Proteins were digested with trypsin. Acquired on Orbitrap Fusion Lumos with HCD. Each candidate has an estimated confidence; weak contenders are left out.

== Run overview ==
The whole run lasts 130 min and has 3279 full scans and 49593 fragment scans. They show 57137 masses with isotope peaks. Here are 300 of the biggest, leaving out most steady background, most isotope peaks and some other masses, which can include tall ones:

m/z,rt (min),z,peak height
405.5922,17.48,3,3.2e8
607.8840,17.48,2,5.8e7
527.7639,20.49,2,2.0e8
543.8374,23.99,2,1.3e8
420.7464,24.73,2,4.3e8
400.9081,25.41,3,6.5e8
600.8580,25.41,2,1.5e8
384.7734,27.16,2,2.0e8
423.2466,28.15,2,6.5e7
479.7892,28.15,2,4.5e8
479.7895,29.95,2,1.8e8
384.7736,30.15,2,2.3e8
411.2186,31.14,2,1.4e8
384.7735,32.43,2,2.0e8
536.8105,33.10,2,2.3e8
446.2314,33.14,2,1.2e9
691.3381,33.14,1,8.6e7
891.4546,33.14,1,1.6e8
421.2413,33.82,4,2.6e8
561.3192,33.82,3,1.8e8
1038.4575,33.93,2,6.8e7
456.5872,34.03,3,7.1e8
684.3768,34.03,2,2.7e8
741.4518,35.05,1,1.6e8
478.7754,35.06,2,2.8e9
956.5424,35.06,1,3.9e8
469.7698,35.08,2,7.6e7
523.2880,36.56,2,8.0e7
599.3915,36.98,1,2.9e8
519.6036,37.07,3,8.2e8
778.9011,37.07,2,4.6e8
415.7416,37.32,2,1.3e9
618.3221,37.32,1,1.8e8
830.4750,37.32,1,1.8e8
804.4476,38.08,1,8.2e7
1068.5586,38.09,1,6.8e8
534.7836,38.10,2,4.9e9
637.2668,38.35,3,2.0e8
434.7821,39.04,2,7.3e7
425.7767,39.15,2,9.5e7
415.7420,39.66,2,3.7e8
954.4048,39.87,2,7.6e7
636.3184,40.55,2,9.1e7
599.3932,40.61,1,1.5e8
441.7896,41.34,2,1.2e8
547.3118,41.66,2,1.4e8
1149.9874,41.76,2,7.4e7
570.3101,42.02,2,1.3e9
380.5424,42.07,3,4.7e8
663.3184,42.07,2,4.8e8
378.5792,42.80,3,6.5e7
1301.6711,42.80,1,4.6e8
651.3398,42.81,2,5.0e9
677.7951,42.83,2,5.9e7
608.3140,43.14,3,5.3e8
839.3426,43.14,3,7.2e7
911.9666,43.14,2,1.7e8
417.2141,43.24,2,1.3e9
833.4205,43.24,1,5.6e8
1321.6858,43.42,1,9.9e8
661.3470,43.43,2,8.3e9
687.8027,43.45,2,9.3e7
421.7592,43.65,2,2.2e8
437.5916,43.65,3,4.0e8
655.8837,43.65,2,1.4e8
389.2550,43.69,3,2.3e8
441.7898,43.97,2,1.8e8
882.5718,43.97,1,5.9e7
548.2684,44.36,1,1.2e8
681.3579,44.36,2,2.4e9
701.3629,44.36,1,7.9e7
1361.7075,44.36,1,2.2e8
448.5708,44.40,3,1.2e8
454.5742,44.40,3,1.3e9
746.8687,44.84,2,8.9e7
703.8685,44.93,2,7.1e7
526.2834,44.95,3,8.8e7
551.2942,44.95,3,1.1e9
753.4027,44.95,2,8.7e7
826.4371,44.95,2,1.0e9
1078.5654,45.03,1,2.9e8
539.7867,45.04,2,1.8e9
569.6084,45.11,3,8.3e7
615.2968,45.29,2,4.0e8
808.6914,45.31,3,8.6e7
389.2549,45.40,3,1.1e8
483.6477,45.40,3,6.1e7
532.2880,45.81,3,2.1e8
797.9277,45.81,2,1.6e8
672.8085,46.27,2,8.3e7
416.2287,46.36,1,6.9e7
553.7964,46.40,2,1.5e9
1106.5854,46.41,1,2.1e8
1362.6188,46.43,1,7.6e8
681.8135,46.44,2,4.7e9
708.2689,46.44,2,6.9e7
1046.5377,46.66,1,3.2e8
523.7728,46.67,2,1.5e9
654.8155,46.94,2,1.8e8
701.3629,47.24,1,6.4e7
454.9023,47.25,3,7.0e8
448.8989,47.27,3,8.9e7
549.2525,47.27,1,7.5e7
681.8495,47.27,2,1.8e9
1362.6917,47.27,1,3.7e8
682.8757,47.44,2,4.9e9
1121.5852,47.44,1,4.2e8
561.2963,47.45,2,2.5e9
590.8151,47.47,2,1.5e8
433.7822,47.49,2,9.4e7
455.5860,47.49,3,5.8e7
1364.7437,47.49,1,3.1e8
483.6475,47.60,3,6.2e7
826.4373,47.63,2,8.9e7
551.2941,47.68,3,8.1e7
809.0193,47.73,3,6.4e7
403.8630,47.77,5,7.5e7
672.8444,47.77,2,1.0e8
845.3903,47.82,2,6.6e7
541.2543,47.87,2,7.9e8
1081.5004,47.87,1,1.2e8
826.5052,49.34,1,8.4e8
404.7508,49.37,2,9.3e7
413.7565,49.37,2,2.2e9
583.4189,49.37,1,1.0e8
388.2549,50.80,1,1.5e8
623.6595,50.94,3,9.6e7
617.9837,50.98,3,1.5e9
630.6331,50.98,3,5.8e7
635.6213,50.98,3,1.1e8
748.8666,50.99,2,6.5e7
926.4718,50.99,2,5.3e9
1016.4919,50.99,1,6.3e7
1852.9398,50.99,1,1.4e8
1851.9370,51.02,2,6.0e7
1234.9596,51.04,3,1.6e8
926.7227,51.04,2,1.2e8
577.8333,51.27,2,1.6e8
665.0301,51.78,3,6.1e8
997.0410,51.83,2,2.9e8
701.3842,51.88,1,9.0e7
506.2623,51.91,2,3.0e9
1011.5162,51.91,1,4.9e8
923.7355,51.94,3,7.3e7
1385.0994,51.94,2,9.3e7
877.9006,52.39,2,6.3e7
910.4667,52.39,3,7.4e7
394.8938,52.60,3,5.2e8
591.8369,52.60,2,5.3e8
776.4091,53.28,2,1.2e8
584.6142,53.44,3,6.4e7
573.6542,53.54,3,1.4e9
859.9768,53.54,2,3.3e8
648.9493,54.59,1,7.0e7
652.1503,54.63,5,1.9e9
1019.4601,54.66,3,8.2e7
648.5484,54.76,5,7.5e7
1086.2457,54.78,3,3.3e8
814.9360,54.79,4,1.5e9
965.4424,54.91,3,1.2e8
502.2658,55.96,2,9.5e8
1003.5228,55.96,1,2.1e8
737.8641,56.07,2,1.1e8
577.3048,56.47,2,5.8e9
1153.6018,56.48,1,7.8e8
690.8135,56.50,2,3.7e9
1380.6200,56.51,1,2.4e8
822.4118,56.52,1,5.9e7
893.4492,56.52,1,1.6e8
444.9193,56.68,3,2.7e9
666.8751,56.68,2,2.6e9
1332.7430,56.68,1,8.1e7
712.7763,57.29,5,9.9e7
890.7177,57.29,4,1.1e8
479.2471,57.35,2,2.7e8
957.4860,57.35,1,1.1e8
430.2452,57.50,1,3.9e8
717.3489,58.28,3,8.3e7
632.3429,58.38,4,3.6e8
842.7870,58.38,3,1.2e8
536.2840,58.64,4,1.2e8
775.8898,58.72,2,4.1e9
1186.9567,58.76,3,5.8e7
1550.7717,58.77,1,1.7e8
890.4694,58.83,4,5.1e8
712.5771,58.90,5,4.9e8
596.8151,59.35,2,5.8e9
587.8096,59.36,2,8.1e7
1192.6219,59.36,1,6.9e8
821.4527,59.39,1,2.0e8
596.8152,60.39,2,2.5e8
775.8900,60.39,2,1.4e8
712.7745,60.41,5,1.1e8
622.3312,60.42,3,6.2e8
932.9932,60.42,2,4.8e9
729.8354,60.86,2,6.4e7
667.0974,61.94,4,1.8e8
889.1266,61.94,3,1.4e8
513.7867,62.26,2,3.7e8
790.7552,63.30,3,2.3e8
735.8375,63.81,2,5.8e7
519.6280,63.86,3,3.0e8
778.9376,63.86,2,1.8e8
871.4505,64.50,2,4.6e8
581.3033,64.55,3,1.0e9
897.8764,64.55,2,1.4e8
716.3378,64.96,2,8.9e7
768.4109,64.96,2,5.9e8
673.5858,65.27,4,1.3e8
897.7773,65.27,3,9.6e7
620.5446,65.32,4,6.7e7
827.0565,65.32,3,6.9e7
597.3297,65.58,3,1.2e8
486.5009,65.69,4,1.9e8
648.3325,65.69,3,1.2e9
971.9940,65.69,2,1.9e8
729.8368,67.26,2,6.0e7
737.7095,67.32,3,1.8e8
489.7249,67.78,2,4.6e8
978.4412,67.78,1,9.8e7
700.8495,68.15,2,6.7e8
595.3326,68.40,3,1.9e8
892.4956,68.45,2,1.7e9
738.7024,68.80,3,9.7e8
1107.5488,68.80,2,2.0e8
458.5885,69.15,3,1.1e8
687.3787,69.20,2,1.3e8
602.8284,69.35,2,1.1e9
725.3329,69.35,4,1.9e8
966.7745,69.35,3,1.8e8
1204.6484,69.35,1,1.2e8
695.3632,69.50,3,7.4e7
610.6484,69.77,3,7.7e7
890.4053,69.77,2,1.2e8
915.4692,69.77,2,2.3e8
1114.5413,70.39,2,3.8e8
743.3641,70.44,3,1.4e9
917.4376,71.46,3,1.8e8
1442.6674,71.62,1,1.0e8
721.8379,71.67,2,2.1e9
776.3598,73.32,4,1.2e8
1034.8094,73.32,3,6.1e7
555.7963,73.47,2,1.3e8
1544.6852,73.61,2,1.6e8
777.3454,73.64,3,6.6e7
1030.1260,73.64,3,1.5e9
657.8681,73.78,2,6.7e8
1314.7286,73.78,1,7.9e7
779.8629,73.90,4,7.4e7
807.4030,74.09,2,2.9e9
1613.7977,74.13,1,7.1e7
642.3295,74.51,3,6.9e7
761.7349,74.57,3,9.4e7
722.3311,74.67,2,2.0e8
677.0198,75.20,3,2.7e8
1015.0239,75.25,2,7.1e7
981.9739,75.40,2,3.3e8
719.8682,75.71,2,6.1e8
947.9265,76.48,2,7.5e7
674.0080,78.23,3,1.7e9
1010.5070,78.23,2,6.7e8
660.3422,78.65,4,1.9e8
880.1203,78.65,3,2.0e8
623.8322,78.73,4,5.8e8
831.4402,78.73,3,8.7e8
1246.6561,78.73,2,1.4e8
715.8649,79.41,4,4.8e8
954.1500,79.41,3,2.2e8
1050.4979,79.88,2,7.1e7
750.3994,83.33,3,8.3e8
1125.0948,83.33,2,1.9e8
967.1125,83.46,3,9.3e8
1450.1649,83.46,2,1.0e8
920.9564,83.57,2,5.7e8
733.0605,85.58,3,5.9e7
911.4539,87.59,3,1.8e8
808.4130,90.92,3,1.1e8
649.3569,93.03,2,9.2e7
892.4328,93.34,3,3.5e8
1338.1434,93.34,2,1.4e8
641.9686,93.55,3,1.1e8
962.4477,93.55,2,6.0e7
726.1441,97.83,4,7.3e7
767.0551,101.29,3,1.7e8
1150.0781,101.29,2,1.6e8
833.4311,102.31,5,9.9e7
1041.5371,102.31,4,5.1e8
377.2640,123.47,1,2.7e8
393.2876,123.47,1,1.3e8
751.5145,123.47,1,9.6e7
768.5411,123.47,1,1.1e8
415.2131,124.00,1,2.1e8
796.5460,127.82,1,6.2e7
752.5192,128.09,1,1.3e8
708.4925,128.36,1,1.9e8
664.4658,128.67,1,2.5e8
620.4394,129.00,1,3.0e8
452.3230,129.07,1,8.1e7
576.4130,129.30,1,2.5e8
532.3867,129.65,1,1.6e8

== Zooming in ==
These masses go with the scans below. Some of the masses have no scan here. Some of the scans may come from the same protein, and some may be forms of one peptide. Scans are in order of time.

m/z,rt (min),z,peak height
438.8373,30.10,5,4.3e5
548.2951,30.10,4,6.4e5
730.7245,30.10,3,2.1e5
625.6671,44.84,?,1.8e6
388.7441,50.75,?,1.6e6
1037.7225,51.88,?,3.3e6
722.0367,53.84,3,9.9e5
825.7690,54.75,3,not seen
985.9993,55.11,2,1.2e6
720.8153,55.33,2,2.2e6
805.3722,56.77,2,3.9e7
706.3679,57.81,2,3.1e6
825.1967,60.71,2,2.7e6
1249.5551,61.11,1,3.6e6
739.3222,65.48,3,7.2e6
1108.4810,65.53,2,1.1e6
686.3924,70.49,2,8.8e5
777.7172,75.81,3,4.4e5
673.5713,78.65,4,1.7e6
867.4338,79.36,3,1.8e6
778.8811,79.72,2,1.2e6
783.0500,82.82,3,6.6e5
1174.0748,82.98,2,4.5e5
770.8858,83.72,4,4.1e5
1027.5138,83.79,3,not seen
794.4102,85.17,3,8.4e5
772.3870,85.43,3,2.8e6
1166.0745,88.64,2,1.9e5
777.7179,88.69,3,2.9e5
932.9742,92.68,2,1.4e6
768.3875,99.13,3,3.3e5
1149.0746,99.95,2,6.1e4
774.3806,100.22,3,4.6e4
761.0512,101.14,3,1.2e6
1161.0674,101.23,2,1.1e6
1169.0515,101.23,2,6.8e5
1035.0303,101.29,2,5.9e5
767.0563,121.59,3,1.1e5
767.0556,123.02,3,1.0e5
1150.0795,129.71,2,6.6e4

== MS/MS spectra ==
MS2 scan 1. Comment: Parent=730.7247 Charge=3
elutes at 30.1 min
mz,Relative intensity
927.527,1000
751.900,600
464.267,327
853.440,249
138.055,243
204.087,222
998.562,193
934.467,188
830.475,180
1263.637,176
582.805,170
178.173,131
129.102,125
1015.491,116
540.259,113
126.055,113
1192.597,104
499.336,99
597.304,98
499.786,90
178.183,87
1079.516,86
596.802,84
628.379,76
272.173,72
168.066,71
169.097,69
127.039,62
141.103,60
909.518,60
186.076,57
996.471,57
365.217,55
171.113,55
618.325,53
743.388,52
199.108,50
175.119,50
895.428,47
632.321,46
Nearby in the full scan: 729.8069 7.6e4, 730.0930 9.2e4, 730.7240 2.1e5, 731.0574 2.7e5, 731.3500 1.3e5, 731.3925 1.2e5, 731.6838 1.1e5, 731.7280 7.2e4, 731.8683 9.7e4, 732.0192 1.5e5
Ranked matches: {"APVTHKGDESGLAPTTEVKPR": "99%"}
What each peak is:
175.12	y1
272.17	y2
499.34	y4
628.38	y5
365.22	y6²⁺
830.48	y7
927.53	y8
464.27	y8²⁺
998.56	y9
499.79	y9²⁺
169.10	b2
1079.52	b11
540.26	b11²⁺
1192.60	b12
596.80	b12²⁺
1263.64	b13
632.32	b13²⁺
909.52	y8-H2O
141.10	a2
171.11	GL internal
199.11	PT internal
597.30	b12²⁺ isotope

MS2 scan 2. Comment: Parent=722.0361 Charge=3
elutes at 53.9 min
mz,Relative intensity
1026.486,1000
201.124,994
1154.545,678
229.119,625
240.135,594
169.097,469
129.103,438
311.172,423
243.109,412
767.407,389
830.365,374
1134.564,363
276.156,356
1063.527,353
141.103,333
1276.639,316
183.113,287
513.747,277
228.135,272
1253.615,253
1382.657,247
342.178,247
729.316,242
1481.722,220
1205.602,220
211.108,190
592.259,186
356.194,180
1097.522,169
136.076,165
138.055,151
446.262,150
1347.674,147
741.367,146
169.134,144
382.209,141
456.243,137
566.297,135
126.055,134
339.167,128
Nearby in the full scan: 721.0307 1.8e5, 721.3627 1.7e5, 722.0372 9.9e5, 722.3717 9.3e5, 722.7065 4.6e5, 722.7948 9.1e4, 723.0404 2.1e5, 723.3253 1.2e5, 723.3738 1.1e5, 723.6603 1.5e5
Ranked matches: {"EVINQVVEVGAPVTHKGDESG": "99%"}
What each peak is:
592.26	y6
729.32	y7
830.37	y8
1026.49	y10
513.75	y10²⁺
1097.52	y11
1154.55	y12
1253.62	y13
1382.66	y14
1481.72	y15
741.37	y15²⁺
229.12	b2
456.24	b4
211.11	b2-H2O
566.30	b5-H2O
201.12	a2
141.10	AP-CO internal
169.10	AP internal
228.14	IN internal
243.11	NQ internal
342.18	NQV internal
356.19	INQ internal

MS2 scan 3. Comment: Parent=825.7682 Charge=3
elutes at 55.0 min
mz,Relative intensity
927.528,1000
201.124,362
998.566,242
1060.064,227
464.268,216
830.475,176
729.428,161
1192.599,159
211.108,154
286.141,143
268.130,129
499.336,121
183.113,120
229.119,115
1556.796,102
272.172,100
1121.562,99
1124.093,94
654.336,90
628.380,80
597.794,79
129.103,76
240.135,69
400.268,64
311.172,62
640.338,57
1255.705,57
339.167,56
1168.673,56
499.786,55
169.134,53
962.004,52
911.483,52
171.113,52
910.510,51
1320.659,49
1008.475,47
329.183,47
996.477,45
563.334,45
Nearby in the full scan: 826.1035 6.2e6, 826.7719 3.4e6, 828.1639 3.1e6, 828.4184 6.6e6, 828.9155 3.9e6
Compared with scan 1, this peptide measures about 285.13 Da heavier. Shared peaks include that scan's y2, y4, y5, y7, y8, y8²⁺, y9 and y9²⁺.
Ranked matches: {"EVGAPVTHKGDESGLAPTTEVKPR": "99%"}
What each peak is:
272.17	y2
400.27	y3
499.34	y4
628.38	y5
729.43	y6
830.48	y7
927.53	y8
464.27	y8²⁺
998.57	y9
499.79	y9²⁺
1168.67	y11
1255.71	y12
1556.80	y15
911.48	y17²⁺
962.00	y18²⁺
1060.06	y20²⁺
1124.09	y22²⁺
229.12	b2
286.14	b3
910.51	y8-NH3
211.11	b2-H2O
268.13	b3-H2O
339.17	b4-H2O
201.12	a2
171.11	GL internal
329.18	SGLA internal
563.33	PVTHK internal

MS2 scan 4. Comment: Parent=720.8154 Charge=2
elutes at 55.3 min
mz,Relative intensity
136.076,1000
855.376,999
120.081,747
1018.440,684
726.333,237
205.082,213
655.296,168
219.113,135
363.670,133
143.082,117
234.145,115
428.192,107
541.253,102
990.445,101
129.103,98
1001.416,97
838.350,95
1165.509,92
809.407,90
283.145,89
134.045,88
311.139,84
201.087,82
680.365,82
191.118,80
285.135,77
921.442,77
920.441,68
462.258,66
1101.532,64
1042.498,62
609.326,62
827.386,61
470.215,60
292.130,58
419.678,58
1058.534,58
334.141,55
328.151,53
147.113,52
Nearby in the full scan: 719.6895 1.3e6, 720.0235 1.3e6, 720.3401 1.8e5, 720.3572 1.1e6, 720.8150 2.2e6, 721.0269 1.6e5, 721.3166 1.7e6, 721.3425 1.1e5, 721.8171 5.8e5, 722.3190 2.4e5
Ranked matches: {"HFANANAEYFAAD": "99%"}
What each peak is:
134.05	y1
205.08	y2
285.14	b2
470.22	b4
541.25	b5
655.30	b6
328.15	b6²⁺
726.33	b7
363.67	b7²⁺
855.38	b8
428.19	b8²⁺
1018.44	b9
1165.51	b10
838.35	b8-NH3
419.68	b8-NH3²⁺
1001.42	b9-NH3
827.39	a8
990.45	a9
143.08	AA internal
191.12	FA-CO internal
201.09	AE internal
219.11	FA internal
283.15	YF-CO internal
311.14	YF internal
120.08	Imm-F
136.08	Imm-Y

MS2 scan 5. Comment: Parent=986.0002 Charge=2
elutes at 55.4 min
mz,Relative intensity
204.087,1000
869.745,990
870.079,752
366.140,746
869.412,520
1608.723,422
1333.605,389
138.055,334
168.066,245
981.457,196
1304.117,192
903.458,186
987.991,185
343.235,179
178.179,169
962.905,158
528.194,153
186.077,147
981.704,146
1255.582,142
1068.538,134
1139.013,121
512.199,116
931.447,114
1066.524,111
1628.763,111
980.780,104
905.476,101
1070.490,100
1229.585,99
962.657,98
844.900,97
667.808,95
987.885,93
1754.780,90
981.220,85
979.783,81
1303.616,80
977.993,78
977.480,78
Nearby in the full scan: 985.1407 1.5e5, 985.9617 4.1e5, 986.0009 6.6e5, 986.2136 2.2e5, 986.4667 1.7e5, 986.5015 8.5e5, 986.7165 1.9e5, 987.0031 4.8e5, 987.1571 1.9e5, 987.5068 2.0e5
Ranked matches: {"SVLQADKYYPNEGYPVK": "80%"}
What each peak is:
343.24	y3
903.46	y8
1066.52	y9
1229.59	y10
905.48	b8
1068.54	b9
1628.76	b14
977.48	precursor-NH3²⁺

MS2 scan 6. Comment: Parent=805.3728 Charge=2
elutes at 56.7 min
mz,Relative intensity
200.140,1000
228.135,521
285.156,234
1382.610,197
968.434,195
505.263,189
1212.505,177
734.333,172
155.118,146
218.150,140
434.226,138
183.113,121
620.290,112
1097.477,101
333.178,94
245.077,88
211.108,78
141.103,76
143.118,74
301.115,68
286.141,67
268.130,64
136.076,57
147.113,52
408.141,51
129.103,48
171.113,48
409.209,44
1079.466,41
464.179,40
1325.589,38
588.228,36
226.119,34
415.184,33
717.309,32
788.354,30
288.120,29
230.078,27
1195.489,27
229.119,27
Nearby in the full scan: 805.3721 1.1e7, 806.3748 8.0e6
Ranked matches: {"NIGLDEYANDATDAK": "99%"}
What each peak is:
147.11	y1
218.15	y2
333.18	y3
434.23	y4
505.26	y5
620.29	y6
734.33	y7
968.43	y9
1097.48	y10
1212.51	y11
1325.59	y12
1382.61	y13
228.14	b2
285.16	b3
129.10	y1-H2O
717.31	y7-NH3
1079.47	y10-H2O
1195.49	y11-NH3
211.11	b2-NH3
268.13	b3-NH3
788.35	b7-NH3
200.14	a2
143.12	IG-CO internal
171.11	IG internal
229.12	LD internal
230.08	ND internal
245.08	DE internal
286.14	GLD internal
288.12	DAT internal
301.12	AND internal
408.14	DEY internal
415.18	GLDE internal
464.18	YAND internal
136.08	Imm-Y

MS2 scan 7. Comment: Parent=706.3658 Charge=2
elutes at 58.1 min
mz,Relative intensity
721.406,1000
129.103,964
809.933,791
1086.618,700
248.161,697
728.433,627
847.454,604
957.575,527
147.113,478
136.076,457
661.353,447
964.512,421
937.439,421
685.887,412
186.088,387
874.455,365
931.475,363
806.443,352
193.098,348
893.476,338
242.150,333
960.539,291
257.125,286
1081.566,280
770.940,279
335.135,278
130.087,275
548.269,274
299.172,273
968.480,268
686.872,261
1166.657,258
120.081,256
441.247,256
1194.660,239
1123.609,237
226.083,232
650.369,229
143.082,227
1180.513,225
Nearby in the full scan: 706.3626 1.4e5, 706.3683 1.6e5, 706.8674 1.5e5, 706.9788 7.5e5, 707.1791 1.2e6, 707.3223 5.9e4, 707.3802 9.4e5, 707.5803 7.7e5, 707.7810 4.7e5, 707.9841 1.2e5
Ranked matches: {"GYNLASPQYLASK": "90%"}
What each peak is:
147.11	y1
806.44	y7
893.48	y8
964.51	y9
335.14	b3
129.10	y1-H2O
130.09	y1-NH3
193.10	a2
136.08	Imm-Y

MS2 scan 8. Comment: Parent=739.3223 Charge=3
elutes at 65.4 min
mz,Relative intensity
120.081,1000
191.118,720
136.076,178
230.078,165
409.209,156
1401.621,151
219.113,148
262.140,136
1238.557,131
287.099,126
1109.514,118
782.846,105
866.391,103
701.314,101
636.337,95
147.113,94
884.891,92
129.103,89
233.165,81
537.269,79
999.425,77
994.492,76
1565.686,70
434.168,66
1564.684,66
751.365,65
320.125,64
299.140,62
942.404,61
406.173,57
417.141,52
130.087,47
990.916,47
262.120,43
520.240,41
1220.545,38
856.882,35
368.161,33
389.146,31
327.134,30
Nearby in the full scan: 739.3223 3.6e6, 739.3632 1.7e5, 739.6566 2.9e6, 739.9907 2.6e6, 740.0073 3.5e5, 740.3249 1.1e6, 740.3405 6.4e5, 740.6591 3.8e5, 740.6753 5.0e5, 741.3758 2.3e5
Ranked matches: {"AFNDGFYYEDKDDVQFDK": "99%"}
What each peak is:
147.11	y1
262.14	y2
409.21	y3
537.27	y4
636.34	y5
751.37	y6
866.39	y7
994.49	y8
1109.51	y9
1238.56	y10
1401.62	y11
701.31	y11²⁺
1564.68	y12
782.85	y12²⁺
884.89	y14²⁺
942.40	y15²⁺
999.43	y16²⁺
219.11	b2
129.10	y1-H2O
130.09	y1-NH3
520.24	y4-NH3
1220.55	y10-H2O
990.92	y16-NH3²⁺
191.12	a2
230.08	ND internal
262.12	FN internal
287.10	NDG internal
299.14	YY-CO internal
320.13	DGF internal
327.13	YY internal
368.16	GFY internal
434.17	FNDG internal
120.08	Imm-F
136.08	Imm-Y
1565.69	y12 isotope

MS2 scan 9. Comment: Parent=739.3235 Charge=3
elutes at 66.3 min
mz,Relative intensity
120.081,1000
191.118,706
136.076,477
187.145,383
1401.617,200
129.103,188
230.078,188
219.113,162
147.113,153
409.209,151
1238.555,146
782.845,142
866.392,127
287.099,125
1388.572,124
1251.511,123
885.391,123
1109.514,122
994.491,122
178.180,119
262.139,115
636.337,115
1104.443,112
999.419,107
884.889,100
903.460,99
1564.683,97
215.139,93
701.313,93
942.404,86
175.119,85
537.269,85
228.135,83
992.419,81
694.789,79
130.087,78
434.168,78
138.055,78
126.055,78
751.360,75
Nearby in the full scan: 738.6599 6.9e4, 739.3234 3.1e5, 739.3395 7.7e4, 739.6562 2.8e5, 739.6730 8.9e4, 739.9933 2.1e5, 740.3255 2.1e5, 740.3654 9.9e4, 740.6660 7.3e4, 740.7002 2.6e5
Same precursor as scan 8. Shared peaks include scan 8's y10, y11, y11²⁺, y12, y12²⁺, y14²⁺, y15²⁺ and y16²⁺.
Ranked matches: {"AFNDGFYYEDKDDVQFDK": "99%"}
What each peak is:
147.11	y1
262.14	y2
409.21	y3
537.27	y4
636.34	y5
751.36	y6
866.39	y7
994.49	y8
1109.51	y9
1238.56	y10
1401.62	y11
701.31	y11²⁺
1564.68	y12
782.85	y12²⁺
884.89	y14²⁺
942.40	y15²⁺
999.42	y16²⁺
219.11	b2
129.10	y1-H2O
130.09	y1-NH3
191.12	a2
228.14	VQ internal
230.08	ND internal
287.10	NDG internal
434.17	FNDG internal
120.08	Imm-F
136.08	Imm-Y
885.39	y14²⁺ isotope

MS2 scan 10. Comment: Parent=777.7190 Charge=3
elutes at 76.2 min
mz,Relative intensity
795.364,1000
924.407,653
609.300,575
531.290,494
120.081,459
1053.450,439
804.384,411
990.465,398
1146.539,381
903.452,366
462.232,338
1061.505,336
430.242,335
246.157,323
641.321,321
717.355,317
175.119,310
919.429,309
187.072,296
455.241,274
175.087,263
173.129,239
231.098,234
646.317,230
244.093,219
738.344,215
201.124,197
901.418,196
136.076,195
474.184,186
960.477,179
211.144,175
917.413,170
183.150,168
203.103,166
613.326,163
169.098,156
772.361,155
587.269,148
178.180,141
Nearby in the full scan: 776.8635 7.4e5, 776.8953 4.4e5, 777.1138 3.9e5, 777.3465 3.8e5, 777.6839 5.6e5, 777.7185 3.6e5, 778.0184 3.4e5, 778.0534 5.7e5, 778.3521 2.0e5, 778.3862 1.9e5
Ranked matches: {"TEGADIPIIGGM(ox)VAAW(ox)ADTPSAR": "90%"}
What each peak is:
175.12	y1
246.16	y2
430.24	y4
531.29	y5
646.32	y6
717.36	y7
919.43	y8
990.47	y9
1061.51	y10
231.10	b2
474.18	b5
587.27	b6
901.42	y8-H2O
203.10	a2
244.09	GAD internal

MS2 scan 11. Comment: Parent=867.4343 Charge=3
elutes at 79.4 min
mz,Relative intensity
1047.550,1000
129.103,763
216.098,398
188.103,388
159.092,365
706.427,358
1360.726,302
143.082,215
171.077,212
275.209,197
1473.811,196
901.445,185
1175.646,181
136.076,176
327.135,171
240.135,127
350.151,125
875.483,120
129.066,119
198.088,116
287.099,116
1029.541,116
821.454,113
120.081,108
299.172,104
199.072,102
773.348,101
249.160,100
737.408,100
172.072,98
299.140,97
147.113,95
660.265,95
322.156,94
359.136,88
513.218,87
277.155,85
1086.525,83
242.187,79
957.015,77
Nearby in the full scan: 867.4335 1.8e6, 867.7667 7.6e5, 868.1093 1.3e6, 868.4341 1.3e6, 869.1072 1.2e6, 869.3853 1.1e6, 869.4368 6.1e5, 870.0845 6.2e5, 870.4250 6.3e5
Ranked matches: {"NTNGDWYYILGQKPEDGGGFLKK": "99%"}
What each peak is:
147.11	y1
275.21	y2
706.43	y7
821.45	y8
1047.55	y10
1175.65	y11
1360.73	y13
1473.81	y14
737.41	y14²⁺
875.48	y16²⁺
957.02	y17²⁺
216.10	b2
129.10	y1-H2O
1029.54	y10-H2O
198.09	b2-H2O
199.07	b2-NH3
188.10	a2
172.07	NG internal
242.19	LK internal
249.16	YI-CO internal
277.16	YI internal
287.10	NGD internal
299.14	YY-CO internal
299.17	LGQ internal
322.16	WY-CO internal
327.14	YY internal
350.15	WY internal
359.14	GDW internal
513.22	WYY internal
120.08	Imm-F
136.08	Imm-Y
159.09	Imm-W

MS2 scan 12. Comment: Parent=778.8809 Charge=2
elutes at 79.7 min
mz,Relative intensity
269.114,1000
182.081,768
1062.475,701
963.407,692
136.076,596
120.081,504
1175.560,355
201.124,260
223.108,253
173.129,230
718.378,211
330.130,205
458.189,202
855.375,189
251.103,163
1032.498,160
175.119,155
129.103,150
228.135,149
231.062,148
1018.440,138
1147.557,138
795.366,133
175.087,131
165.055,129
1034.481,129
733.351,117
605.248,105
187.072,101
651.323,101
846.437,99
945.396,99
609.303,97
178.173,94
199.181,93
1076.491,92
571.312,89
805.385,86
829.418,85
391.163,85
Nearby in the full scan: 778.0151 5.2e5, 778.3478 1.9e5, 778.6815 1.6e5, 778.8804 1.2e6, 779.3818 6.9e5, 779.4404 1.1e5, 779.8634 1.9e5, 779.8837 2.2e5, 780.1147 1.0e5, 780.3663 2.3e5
Ranked matches: {"DDVQFDKDVLISY": "99%"}
What each peak is:
182.08	y1
269.11	y2
231.06	b2
330.13	b3
458.19	b4
963.41	b8
1062.48	b9
1175.56	b10
251.10	y2-H2O
945.40	b8-H2O
1034.48	a9
1147.56	a10
173.13	IS-CO internal
201.12	IS internal
228.14	VQ internal
391.16	QFD internal
120.08	Imm-F
136.08	Imm-Y

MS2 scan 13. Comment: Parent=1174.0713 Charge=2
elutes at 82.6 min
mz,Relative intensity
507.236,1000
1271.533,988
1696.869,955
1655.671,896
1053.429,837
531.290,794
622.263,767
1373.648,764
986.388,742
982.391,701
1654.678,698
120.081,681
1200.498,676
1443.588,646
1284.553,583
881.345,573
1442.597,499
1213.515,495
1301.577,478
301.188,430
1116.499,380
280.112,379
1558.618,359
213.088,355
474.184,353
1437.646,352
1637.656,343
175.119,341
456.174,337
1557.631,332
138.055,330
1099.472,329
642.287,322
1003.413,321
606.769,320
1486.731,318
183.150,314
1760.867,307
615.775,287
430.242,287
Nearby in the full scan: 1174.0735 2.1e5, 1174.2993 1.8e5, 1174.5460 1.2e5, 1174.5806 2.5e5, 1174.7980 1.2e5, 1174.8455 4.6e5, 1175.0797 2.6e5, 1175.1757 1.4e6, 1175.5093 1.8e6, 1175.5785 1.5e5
Ranked matches: {"TEGADIPIIGGM(ox)VAAW(diox)ADTPSAR": "35%"}
What each peak is:
175.12	y1
430.24	y4
531.29	y5
1437.65	y14
1760.87	y17
474.18	b5
1373.65	y14-CH4SO
1486.73	y15-CH4SO
1696.87	y17-CH4SO
213.09	b2-H2O
456.17	b5-H2O

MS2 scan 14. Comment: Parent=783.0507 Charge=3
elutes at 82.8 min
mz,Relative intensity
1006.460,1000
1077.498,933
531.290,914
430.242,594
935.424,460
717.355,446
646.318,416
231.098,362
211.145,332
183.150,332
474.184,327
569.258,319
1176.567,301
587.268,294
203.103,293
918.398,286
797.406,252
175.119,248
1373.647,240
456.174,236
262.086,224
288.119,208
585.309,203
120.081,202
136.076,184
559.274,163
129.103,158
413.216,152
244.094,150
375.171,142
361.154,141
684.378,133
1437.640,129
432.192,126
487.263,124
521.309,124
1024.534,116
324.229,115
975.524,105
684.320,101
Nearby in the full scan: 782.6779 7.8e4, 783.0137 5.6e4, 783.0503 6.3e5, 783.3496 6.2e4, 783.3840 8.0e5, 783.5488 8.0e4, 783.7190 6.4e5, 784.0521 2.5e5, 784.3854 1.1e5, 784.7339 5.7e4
Against scan 10, the neutral mass is about 16.00 Da heavier. Recurring here: that scan's b2, b5, b6, y1, y4, y5, y6 and y7. Shifted by that mass: that scan's y8 to 935.42, y9 to 1006.46, y10 to 1077.50.
Ranked matches: {"TEGADIPIIGGM(ox)VAAW(diox)ADTPSAR": "90%"}
What each peak is:
175.12	y1
430.24	y4
531.29	y5
646.32	y6
717.36	y7
935.42	y8
1006.46	y9
1077.50	y10
1176.57	y11
1437.64	y14
231.10	b2
288.12	b3
474.18	b5
587.27	b6
684.32	b7
797.41	b8
1024.53	b11
413.22	y4-NH3
918.40	y8-NH3
1373.65	y14-CH4SO
456.17	b5-H2O
569.26	b6-H2O
203.10	a2
559.27	a6
183.15	IP-CO internal
211.15	IP internal
244.09	GAD internal
262.09	GGM(ox) internal
324.23	IPI internal
361.15	AAW(diox) internal
375.17	IGGM(ox) internal
432.19	AAW(diox)A internal
585.31	PIIGGM(ox) internal

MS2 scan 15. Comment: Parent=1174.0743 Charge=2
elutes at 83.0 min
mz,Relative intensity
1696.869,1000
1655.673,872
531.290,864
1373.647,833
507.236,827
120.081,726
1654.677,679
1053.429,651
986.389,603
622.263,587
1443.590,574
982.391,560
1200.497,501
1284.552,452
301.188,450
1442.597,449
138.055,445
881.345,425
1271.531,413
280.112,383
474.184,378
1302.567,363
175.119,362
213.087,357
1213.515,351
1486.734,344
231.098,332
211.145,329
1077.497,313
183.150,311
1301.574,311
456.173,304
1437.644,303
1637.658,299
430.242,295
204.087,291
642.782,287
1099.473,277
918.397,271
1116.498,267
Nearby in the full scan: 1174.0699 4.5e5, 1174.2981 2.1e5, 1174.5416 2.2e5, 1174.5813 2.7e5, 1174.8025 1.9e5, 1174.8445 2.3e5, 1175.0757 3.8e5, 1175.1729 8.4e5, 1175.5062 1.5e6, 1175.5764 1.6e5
Ranked matches: {"TEGADIPIIGGM(ox)VAAW(diox)ADTPSAR": "40%"}
What each peak is:
175.12	y1
430.24	y4
531.29	y5
1077.50	y10
1437.64	y14
231.10	b2
474.18	b5
918.40	y8-NH3
1373.65	y14-CH4SO
1486.73	y15-CH4SO
1696.87	y17-CH4SO
213.09	b2-H2O
456.17	b5-H2O

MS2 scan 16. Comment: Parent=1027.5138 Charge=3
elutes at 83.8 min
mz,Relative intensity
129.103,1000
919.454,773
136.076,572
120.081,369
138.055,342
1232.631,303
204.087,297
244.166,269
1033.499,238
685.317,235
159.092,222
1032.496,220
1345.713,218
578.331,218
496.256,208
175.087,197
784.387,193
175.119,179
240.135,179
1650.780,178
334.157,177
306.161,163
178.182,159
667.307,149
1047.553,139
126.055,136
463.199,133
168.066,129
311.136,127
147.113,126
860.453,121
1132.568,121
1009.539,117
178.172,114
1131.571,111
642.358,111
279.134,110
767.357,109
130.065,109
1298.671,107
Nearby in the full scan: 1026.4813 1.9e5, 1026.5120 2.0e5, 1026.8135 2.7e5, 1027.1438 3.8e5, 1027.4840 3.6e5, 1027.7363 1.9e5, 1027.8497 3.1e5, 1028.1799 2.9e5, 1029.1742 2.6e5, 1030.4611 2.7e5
Ranked matches: {"GYKFLNTNGDWYYILGQKPEDGGGFLK": "90%"}
What each peak is:
147.11	y1
578.33	y6
919.45	y9
1047.55	y10
1232.63	y12
1345.71	y13
496.26	b4
129.10	y1-H2O
120.08	Imm-F
136.08	Imm-Y
159.09	Imm-W
Probably mixed in: FWEVISDEHGIDPSGNYVGDSDLQLER (3+), giving y1 175.12, b2 334.16, b3 463.20, y7 860.45, y9 1032.50, y10 1131.57

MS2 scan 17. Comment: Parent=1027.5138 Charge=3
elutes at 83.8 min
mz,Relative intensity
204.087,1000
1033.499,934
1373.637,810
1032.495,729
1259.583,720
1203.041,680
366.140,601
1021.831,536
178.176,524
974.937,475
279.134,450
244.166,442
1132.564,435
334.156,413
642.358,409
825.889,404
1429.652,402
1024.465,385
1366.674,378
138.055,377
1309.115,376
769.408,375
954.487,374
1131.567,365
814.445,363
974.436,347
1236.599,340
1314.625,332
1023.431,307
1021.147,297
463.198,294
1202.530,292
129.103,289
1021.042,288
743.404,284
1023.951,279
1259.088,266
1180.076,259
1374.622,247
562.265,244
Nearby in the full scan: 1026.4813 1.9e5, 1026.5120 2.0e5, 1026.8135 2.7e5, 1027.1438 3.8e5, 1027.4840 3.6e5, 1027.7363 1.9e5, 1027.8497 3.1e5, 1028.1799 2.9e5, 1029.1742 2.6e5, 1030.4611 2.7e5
Ranked matches: {"GYKFLNTNGDWYYILGQKPEDGGGFLK": "60%"}
What each peak is:
1236.60	y22²⁺
1366.67	y24²⁺
1309.12	b23²⁺
129.10	y1-H2O
1021.83	precursor-NH3³⁺
Probably mixed in: FWEVISDEHGIDPSGNYVGDSDLQLER (3+), giving b2 334.16, b3 463.20, b4 562.27, y9 1032.50, y10 1131.57

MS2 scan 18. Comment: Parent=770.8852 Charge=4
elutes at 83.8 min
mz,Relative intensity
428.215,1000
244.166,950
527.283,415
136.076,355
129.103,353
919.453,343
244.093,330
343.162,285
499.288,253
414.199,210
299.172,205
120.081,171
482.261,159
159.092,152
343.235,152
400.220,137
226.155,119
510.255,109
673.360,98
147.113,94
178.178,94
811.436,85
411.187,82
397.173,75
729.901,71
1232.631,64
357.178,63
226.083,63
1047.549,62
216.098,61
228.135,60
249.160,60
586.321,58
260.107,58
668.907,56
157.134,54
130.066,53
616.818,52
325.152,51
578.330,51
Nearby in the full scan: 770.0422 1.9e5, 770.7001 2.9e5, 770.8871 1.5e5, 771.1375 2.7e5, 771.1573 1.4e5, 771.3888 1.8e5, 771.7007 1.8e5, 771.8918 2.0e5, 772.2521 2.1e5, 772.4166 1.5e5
Same neutral mass as scan 16, at another charge and at about the same time. Recurring here: that scan's y1, y6, y9, y10 and y12.
Ranked matches: {"GYKFLNTNGDWYYILGQKPEDGGGFLK": "90%"}
What each peak is:
147.11	y1
578.33	y6
919.45	y9
1047.55	y10
1232.63	y12
616.82	y12²⁺
673.36	y13²⁺
729.90	y14²⁺
811.44	y15²⁺
129.10	y1-H2O
299.17	LGQ internal
120.08	Imm-F
136.08	Imm-Y
159.09	Imm-W

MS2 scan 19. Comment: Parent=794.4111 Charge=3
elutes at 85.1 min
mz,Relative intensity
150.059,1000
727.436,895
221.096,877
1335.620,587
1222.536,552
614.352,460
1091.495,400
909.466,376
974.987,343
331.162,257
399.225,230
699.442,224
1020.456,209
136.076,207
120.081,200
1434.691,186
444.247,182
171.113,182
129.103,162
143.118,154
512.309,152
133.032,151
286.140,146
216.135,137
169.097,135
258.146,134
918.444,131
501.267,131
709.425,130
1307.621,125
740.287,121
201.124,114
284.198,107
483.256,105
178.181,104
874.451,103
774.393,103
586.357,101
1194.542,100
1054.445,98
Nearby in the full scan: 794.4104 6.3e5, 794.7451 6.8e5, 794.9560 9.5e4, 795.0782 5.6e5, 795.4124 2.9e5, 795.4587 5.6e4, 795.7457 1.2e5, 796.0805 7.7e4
Ranked matches: {"SKDIGLIPAINSPGHMDAMLVAM": "90%"}
What each peak is:
150.06	y1
221.10	y2
216.14	b2
331.16	b3
444.25	b4
501.27	b5
614.35	b6
727.44	b7
909.47	b18²⁺
974.99	b19²⁺
483.26	b5-H2O
709.43	b7-H2O
586.36	a6
699.44	a7
143.12	IG-CO internal
169.10	PA internal
171.11	IG internal
284.20	IGL internal
286.14	DIG internal
399.23	DIGL internal

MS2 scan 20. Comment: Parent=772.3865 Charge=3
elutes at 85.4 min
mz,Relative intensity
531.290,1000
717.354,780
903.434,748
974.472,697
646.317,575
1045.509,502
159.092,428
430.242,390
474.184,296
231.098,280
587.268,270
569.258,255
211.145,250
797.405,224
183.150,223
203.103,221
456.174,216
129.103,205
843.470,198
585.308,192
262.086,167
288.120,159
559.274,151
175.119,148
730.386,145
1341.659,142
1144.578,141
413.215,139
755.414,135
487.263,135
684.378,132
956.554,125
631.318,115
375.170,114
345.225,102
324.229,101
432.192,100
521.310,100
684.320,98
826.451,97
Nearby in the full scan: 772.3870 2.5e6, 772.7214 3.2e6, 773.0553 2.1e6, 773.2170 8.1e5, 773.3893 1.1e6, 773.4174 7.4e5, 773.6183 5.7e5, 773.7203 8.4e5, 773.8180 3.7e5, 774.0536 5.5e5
Compared with scan 10, the neutral mass is about 16.00 Da lighter. The peaks in common include that scan's b2, b5, b6, y1, y4, y5, y6 and y7. Shifted by that mass: that scan's y8 to 903.43, y9 to 974.47, y10 to 1045.51.
Ranked matches: {"TEGADIPIIGGM(ox)VAAWADTPSAR": "99%"}
What each peak is:
175.12	y1
430.24	y4
531.29	y5
646.32	y6
717.35	y7
903.43	y8
974.47	y9
1045.51	y10
1144.58	y11
231.10	b2
288.12	b3
474.18	b5
587.27	b6
684.32	b7
797.41	b8
413.22	y4-NH3
1341.66	y14-CH4SO
456.17	b5-H2O
569.26	b6-H2O
203.10	a2
559.27	a6
183.15	IP-CO internal
211.15	IP internal
262.09	GGM(ox) internal
324.23	IPI internal
375.17	IGGM(ox) internal
585.31	PIIGGM(ox) internal
159.09	Imm-W

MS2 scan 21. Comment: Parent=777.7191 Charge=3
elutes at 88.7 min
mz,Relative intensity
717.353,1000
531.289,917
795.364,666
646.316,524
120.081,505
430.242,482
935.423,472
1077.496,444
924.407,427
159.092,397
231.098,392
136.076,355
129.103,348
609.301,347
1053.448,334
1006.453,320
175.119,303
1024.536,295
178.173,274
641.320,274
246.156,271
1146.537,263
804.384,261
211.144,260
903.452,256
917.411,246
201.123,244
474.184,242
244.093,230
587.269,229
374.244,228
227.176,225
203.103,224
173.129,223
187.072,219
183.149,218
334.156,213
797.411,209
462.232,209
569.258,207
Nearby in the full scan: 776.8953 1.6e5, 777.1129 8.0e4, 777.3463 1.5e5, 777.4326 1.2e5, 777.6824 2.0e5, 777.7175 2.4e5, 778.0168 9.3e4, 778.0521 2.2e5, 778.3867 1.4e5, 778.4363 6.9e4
Compared with scan 14, this peptide measures about 15.99 Da lighter. Shared peaks include that scan's y1, y4, y5, y6, y7, y8, y9 and y10.
Ranked matches: {"TEGADIPIIGGMVAAW(diox)ADTPSAR": "90%"}
What each peak is:
175.12	y1
246.16	y2
430.24	y4
531.29	y5
646.32	y6
717.35	y7
935.42	y8
1006.45	y9
1077.50	y10
231.10	b2
474.18	b5
587.27	b6
797.41	b8
1024.54	b11
917.41	y8-H2O
569.26	b6-H2O
203.10	a2
183.15	IP-CO internal
187.07	EG internal
211.14	IP internal
227.18	II internal
244.09	GAD internal
159.09	Imm-W

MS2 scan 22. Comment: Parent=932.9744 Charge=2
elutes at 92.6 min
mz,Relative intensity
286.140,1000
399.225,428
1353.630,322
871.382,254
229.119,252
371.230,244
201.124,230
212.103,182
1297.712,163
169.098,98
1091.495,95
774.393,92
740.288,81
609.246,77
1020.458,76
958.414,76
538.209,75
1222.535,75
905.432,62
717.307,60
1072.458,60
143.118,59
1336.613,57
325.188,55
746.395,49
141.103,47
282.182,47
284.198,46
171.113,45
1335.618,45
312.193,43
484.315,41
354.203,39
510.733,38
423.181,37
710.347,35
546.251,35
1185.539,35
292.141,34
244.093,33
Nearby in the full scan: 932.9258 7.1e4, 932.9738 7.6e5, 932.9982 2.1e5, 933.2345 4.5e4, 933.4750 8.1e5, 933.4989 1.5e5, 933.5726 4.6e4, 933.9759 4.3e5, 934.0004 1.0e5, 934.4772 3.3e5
Ranked matches: {"DIGLIPAINSPGHMDAML": "99%"}
What each peak is:
717.31	y6
871.38	y8
958.41	y9
1072.46	y10
1185.54	y11
1353.63	y13
229.12	b2
286.14	b3
399.23	b4
1335.62	y13-H2O
1336.61	y13-NH3
201.12	a2
371.23	a4
141.10	PA-CO internal
143.12	IG-CO internal
169.10	PA internal
171.11	IG internal
282.18	IPA internal
284.20	IGL internal
292.14	PGH internal
423.18	PGHM internal
538.21	PGHMD internal
609.25	PGHMDA internal

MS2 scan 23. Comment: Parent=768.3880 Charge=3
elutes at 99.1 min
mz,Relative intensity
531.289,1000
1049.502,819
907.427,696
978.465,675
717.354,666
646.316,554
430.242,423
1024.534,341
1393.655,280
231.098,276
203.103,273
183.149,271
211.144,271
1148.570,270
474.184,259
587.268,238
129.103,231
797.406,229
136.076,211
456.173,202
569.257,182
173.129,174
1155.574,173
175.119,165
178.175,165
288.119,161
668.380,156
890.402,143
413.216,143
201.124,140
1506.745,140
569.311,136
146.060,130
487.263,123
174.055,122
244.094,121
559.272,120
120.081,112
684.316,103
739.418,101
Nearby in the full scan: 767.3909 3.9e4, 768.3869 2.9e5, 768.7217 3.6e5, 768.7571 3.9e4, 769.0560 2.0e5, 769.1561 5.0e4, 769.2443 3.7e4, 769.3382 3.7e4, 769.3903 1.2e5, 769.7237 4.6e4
Compared with scan 20, this peptide measures about 12.00 Da lighter. The peaks in common include scan 20's b6, b7, b8, y1, y4, y5, y6 and y7.
Ranked matches: {"TEGADIPIIGGMVAAW(kyn)ADTPSAR": "90%"}
What each peak is:
175.12	y1
430.24	y4
531.29	y5
646.32	y6
717.35	y7
907.43	y8
978.47	y9
1049.50	y10
1148.57	y11
1393.66	y14
1506.75	y15
231.10	b2
288.12	b3
474.18	b5
587.27	b6
684.32	b7
797.41	b8
1024.53	b11
1155.57	b12
413.22	y4-NH3
890.40	y8-NH3
456.17	b5-H2O
569.26	b6-H2O
203.10	a2
559.27	a6
183.15	IP-CO internal
211.14	IP internal
244.09	GAD internal
569.31	PIIGGM internal

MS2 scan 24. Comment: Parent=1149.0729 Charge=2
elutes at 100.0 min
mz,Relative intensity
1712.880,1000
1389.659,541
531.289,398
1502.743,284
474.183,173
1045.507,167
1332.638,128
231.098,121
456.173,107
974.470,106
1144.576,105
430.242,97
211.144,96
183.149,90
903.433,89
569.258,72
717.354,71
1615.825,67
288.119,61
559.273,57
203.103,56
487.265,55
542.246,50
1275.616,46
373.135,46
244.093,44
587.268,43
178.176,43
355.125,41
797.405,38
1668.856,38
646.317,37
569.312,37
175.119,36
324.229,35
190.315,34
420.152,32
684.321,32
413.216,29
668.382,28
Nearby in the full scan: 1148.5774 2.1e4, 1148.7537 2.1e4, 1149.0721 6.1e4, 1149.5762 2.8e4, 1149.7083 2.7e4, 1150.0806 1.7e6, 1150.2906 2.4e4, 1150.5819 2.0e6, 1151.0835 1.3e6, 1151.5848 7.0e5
Ranked matches: no confident match

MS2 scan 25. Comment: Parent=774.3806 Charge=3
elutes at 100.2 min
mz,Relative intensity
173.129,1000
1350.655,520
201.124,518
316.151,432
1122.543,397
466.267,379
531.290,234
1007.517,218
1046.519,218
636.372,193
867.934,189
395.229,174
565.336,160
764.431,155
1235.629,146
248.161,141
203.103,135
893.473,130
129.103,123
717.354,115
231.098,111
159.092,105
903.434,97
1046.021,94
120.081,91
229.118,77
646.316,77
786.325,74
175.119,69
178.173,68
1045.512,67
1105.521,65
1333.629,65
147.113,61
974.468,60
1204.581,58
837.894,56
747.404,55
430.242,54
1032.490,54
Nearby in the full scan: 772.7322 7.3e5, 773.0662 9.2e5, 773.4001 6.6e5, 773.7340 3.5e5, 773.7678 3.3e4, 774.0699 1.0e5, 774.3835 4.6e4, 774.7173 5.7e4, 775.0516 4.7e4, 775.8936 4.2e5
Ranked matches: {"TEGADIPIIGGMVAAWADTPSAR and a sodium ion in place of a proton (+21.982 Da), position not fixed by the fragments": "40%"}
What each peak is:
175.12	y1
430.24	y4
531.29	y5
646.32	y6
717.35	y7
903.43	y8
974.47	y9
1045.51	y10
1046.02	y21²⁺
231.10	b2
1046.52	b11
203.10	a2
159.09	Imm-W

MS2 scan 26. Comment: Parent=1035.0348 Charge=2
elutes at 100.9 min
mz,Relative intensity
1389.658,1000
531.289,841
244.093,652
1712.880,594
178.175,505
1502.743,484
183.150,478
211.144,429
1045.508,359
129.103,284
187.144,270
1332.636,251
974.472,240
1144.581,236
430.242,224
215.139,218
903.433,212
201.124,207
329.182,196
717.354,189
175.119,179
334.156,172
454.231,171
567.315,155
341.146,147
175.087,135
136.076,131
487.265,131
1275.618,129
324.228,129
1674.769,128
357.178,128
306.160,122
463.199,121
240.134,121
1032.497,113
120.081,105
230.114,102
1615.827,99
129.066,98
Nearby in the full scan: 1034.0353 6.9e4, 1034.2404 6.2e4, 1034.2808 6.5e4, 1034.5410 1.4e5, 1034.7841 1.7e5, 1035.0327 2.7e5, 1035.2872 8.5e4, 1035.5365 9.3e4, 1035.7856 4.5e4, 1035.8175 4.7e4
Relative to scan 23, this peptide measures about 234.09 Da lighter. Shared peaks include that scan's y1, y4, y5 and y7.
Ranked matches: {"GADIPIIGGMVAAWADTPSAR": "99%"}
What each peak is:
175.12	y1
430.24	y4
531.29	y5
717.35	y7
903.43	y8
974.47	y9
1045.51	y10
1144.58	y11
1275.62	y12
1332.64	y13
1389.66	y14
1502.74	y15
1615.83	y16
1712.88	y17
129.07	b2
244.09	b3
357.18	b4
454.23	b5
567.32	b6
329.18	a4
183.15	IP-CO internal
211.14	IP internal
324.23	IPI internal

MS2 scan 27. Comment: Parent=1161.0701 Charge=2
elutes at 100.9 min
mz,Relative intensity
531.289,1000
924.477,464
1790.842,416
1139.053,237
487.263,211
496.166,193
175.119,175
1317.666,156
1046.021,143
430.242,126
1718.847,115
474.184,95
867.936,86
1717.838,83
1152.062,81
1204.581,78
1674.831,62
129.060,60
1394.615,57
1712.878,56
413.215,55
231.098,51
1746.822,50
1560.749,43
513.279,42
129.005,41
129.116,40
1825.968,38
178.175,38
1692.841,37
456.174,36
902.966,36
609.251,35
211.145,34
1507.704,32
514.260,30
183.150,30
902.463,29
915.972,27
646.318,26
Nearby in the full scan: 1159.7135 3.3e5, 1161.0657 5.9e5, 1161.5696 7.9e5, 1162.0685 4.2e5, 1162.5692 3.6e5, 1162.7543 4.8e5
Ranked matches: {"TEGADIPIIGGMVAAWADTPSAR, carrying a sodium ion in place of a proton (+21.982 Da) at an undetermined site": "40%"}
What each peak is:
175.12	y1
430.24	y4
531.29	y5
646.32	y6
1712.88	y17
1825.97	y18
1046.02	y21²⁺
231.10	b2
496.17	b5
609.25	b6
1790.84	b18
413.22	y4-NH3
513.28	y5-H2O
514.26	y5-NH3
1152.06	precursor-H2O²⁺
183.15	IP-CO internal
211.15	IP internal

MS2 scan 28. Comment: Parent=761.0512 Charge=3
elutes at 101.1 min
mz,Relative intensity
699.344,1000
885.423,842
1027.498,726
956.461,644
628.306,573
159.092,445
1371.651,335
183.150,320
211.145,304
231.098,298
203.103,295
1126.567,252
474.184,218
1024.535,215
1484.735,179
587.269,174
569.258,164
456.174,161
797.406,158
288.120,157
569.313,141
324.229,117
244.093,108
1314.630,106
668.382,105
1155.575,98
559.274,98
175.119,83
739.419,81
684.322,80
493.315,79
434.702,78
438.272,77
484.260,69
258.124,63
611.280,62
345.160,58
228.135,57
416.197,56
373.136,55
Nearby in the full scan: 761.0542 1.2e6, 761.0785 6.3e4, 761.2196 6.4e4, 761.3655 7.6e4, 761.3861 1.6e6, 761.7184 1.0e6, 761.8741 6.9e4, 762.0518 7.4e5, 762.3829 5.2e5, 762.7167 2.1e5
Against scan 23, this peptide measures about 22.01 Da lighter. The peaks in common include that scan's b3, b5, b6, b7, b8, b11, b12 and y1. Shifted by that mass: that scan's y8 to 885.42, y9 to 956.46, y10 to 1027.50, y11 to 1126.57, y14 to 1371.65.
Ranked matches: {"TEGADIPIIGGMVAAWAD(-h2o)TPSAR": "55%", "TEGADIPIIGGMVAAWADT(-h2o)PSAR": "20%", "TEGADIPIIGGMVAAWADTPS(-h2o)AR": "15%"}
What each peak is, assuming the first:
175.12	y1
628.31	y6
699.34	y7
885.42	y8
956.46	y9
1027.50	y10
1126.57	y11
1314.63	y13
1371.65	y14
1484.74	y15
231.10	b2
288.12	b3
474.18	b5
587.27	b6
684.32	b7
797.41	b8
1024.54	b11
1155.58	b12
611.28	y6-NH3
434.70	y8-NH3²⁺
456.17	b5-H2O
569.26	b6-H2O
203.10	a2
559.27	a6
183.15	IP-CO internal
211.15	IP internal
228.14	IGG internal
244.09	GAD internal
258.12	AW internal
324.23	IPI internal
345.16	GGMV internal
373.14	EGAD internal
438.27	PIIGG internal
569.31	PIIGGM internal
159.09	Imm-W

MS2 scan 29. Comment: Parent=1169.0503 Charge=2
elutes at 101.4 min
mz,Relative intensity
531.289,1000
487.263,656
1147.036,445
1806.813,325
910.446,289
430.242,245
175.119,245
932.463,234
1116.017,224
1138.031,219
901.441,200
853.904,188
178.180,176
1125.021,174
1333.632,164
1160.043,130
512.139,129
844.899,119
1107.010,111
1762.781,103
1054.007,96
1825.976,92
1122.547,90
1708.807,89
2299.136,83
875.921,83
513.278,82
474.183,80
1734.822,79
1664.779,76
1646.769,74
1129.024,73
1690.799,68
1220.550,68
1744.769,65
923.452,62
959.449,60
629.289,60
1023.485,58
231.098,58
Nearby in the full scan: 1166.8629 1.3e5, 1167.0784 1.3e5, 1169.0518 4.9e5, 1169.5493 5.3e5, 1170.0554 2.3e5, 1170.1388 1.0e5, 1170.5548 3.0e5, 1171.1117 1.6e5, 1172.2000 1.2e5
Ranked matches: {"TEGADIPIIGGMVAAWADTPSAR, carrying a calcium ion in place of two protons (+37.947 Da) at an undetermined site": "40%"}
What each peak is:
175.12	y1
430.24	y4
531.29	y5
1825.98	y18
1054.01	y21²⁺
231.10	b2
512.14	b5
1806.81	b18
513.28	y5-H2O
629.29	y6-NH3
1160.04	precursor-H2O²⁺

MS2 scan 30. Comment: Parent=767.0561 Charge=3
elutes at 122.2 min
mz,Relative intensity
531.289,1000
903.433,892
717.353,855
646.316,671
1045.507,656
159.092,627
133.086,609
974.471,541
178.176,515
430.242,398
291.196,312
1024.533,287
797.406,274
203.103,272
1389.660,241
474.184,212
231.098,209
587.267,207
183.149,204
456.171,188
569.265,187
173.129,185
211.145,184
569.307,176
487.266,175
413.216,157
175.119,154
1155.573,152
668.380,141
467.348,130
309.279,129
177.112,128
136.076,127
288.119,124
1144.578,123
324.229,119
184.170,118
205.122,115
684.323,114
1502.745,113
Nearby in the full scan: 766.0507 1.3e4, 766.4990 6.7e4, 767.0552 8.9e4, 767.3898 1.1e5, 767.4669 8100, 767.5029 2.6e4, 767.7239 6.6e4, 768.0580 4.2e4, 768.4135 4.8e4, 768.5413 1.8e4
Compared with scan 23, this peptide measures about 4.00 Da lighter. Shared peaks include that scan's b8, b11, b12, y1, y4, y5, y6 and y7. Shifted by that mass: scan 23's y8 to 903.43, y9 to 974.47, y10 to 1045.51, y11 to 1144.58, y14 to 1389.66.
Ranked matches: {"TEGADIPIIGGMVAAWADTPSAR": "99%"}
What each peak is:
175.12	y1
430.24	y4
531.29	y5
646.32	y6
717.35	y7
903.43	y8
974.47	y9
1045.51	y10
1144.58	y11
1389.66	y14
1502.75	y15
231.10	b2
288.12	b3
474.18	b5
587.27	b6
684.32	b7
797.41	b8
1024.53	b11
1155.57	b12
413.22	y4-NH3
456.17	b5-H2O
203.10	a2
183.15	IP-CO internal
211.15	IP internal
324.23	IPI internal
159.09	Imm-W

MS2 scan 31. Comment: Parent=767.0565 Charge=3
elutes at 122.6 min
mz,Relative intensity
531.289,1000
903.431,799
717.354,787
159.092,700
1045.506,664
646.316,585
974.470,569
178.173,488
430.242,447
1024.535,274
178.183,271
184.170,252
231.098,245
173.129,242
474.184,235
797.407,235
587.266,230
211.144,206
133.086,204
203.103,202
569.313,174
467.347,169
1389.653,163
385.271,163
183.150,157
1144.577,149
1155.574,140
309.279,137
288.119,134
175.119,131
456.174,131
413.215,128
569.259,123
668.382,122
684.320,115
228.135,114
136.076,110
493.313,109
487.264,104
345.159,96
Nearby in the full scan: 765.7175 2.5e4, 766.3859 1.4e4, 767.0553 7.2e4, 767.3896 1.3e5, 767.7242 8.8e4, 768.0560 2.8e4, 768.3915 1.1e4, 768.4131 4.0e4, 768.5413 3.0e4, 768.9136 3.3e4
The same precursor as scan 30 and at about the same time. Recurring here: that scan's y5, y6, y7, y8, y9, y10, y11 and y14.
Ranked matches: {"TEGADIPIIGGMVAAWADTPSAR": "99%"}
What each peak is:
175.12	y1
430.24	y4
531.29	y5
646.32	y6
717.35	y7
903.43	y8
974.47	y9
1045.51	y10
1144.58	y11
1389.65	y14
231.10	b2
288.12	b3
474.18	b5
587.27	b6
684.32	b7
797.41	b8
1024.54	b11
1155.57	b12
413.22	y4-NH3
456.17	b5-H2O
569.26	b6-H2O
203.10	a2
183.15	IP-CO internal
211.14	IP internal
228.14	IGG internal
345.16	GGMV internal
569.31	PIIGGM internal
159.09	Imm-W

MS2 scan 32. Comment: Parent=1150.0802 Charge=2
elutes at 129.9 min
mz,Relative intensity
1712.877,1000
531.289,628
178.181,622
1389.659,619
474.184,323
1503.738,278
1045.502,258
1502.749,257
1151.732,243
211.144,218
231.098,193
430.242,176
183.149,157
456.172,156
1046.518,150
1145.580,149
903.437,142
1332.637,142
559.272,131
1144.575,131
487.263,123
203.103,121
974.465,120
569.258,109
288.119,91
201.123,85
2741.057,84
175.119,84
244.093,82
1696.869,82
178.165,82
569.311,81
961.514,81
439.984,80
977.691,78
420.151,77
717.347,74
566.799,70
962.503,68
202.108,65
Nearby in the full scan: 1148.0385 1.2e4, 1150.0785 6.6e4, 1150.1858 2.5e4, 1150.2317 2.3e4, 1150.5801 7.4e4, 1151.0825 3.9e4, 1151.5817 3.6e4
The same neutral mass as scan 30, at another charge, but 8 min later. Recurring here: that scan's y5, y7, y8, y9, y10, y11, y14 and y15.
Ranked matches: {"TEGADIPIIGGMVAAWADTPSAR": "99%"}
What each peak is:
175.12	y1
430.24	y4
531.29	y5
717.35	y7
903.44	y8
974.47	y9
1045.50	y10
1144.58	y11
1332.64	y13
1389.66	y14
1502.75	y15
1712.88	y17
231.10	b2
288.12	b3
474.18	b5
456.17	b5-H2O
569.26	b6-H2O
203.10	a2
183.15	IP-CO internal
211.14	IP internal
244.09	GAD internal
569.31	PIIGGM internal
1145.58	y11 isotope

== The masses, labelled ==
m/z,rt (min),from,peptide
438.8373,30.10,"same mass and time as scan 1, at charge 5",APVTHKGDESGLAPTTEVKPR
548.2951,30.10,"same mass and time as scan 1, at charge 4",APVTHKGDESGLAPTTEVKPR
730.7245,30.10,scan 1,APVTHKGDESGLAPTTEVKPR
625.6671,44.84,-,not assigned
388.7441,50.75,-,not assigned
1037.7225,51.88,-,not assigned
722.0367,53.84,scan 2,EVINQVVEVGAPVTHKGDESG
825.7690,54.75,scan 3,EVGAPVTHKGDESGLAPTTEVKPR
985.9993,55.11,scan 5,SVLQADKYYPNEGYPVK (uncertain)
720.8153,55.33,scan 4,HFANANAEYFAAD
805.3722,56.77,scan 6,NIGLDEYANDATDAK
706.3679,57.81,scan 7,GYNLASPQYLASK
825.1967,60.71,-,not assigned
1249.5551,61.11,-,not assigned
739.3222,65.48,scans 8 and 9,AFNDGFYYEDKDDVQFDK
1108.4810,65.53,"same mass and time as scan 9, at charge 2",AFNDGFYYEDKDDVQFDK
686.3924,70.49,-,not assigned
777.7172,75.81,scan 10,TEGADIPIIGGM(ox)VAAW(ox)ADTPSAR
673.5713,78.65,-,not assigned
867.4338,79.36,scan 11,NTNGDWYYILGQKPEDGGGFLKK
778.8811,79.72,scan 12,DDVQFDKDVLISY
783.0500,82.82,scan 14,TEGADIPIIGGM(ox)VAAW(diox)ADTPSAR
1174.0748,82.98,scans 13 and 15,TEGADIPIIGGM(ox)VAAW(diox)ADTPSAR (only a guess)
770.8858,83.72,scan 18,GYKFLNTNGDWYYILGQKPEDGGGFLK
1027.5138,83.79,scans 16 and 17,GYKFLNTNGDWYYILGQKPEDGGGFLK
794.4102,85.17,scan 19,SKDIGLIPAINSPGHMDAMLVAM
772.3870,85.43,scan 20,TEGADIPIIGGM(ox)VAAWADTPSAR
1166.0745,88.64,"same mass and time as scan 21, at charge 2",TEGADIPIIGGMVAAW(diox)ADTPSAR
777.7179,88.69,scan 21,TEGADIPIIGGMVAAW(diox)ADTPSAR
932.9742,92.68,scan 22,DIGLIPAINSPGHMDAML
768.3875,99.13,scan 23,TEGADIPIIGGMVAAW(kyn)ADTPSAR
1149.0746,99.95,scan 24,not assigned
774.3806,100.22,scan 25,TEGADIPIIGGMVAAWADTPSAR + a sodium ion in place of a proton (+21.982 Da) (site open) (only a guess)
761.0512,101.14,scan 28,TEGADIPIIGGMVAAWAD(-h2o)TPSAR (site uncertain)
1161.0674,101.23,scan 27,TEGADIPIIGGMVAAWADTPSAR with a sodium ion in place of a proton (+21.982 Da); the site is not settled (only a guess)
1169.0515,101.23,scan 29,"TEGADIPIIGGMVAAWADTPSAR plus a calcium ion in place of two protons (+37.947 Da), site not determined (only a guess)"
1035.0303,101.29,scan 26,GADIPIIGGMVAAWADTPSAR
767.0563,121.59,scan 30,TEGADIPIIGGMVAAWADTPSAR
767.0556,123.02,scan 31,TEGADIPIIGGMVAAWADTPSAR
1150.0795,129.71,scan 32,TEGADIPIIGGMVAAWADTPSAR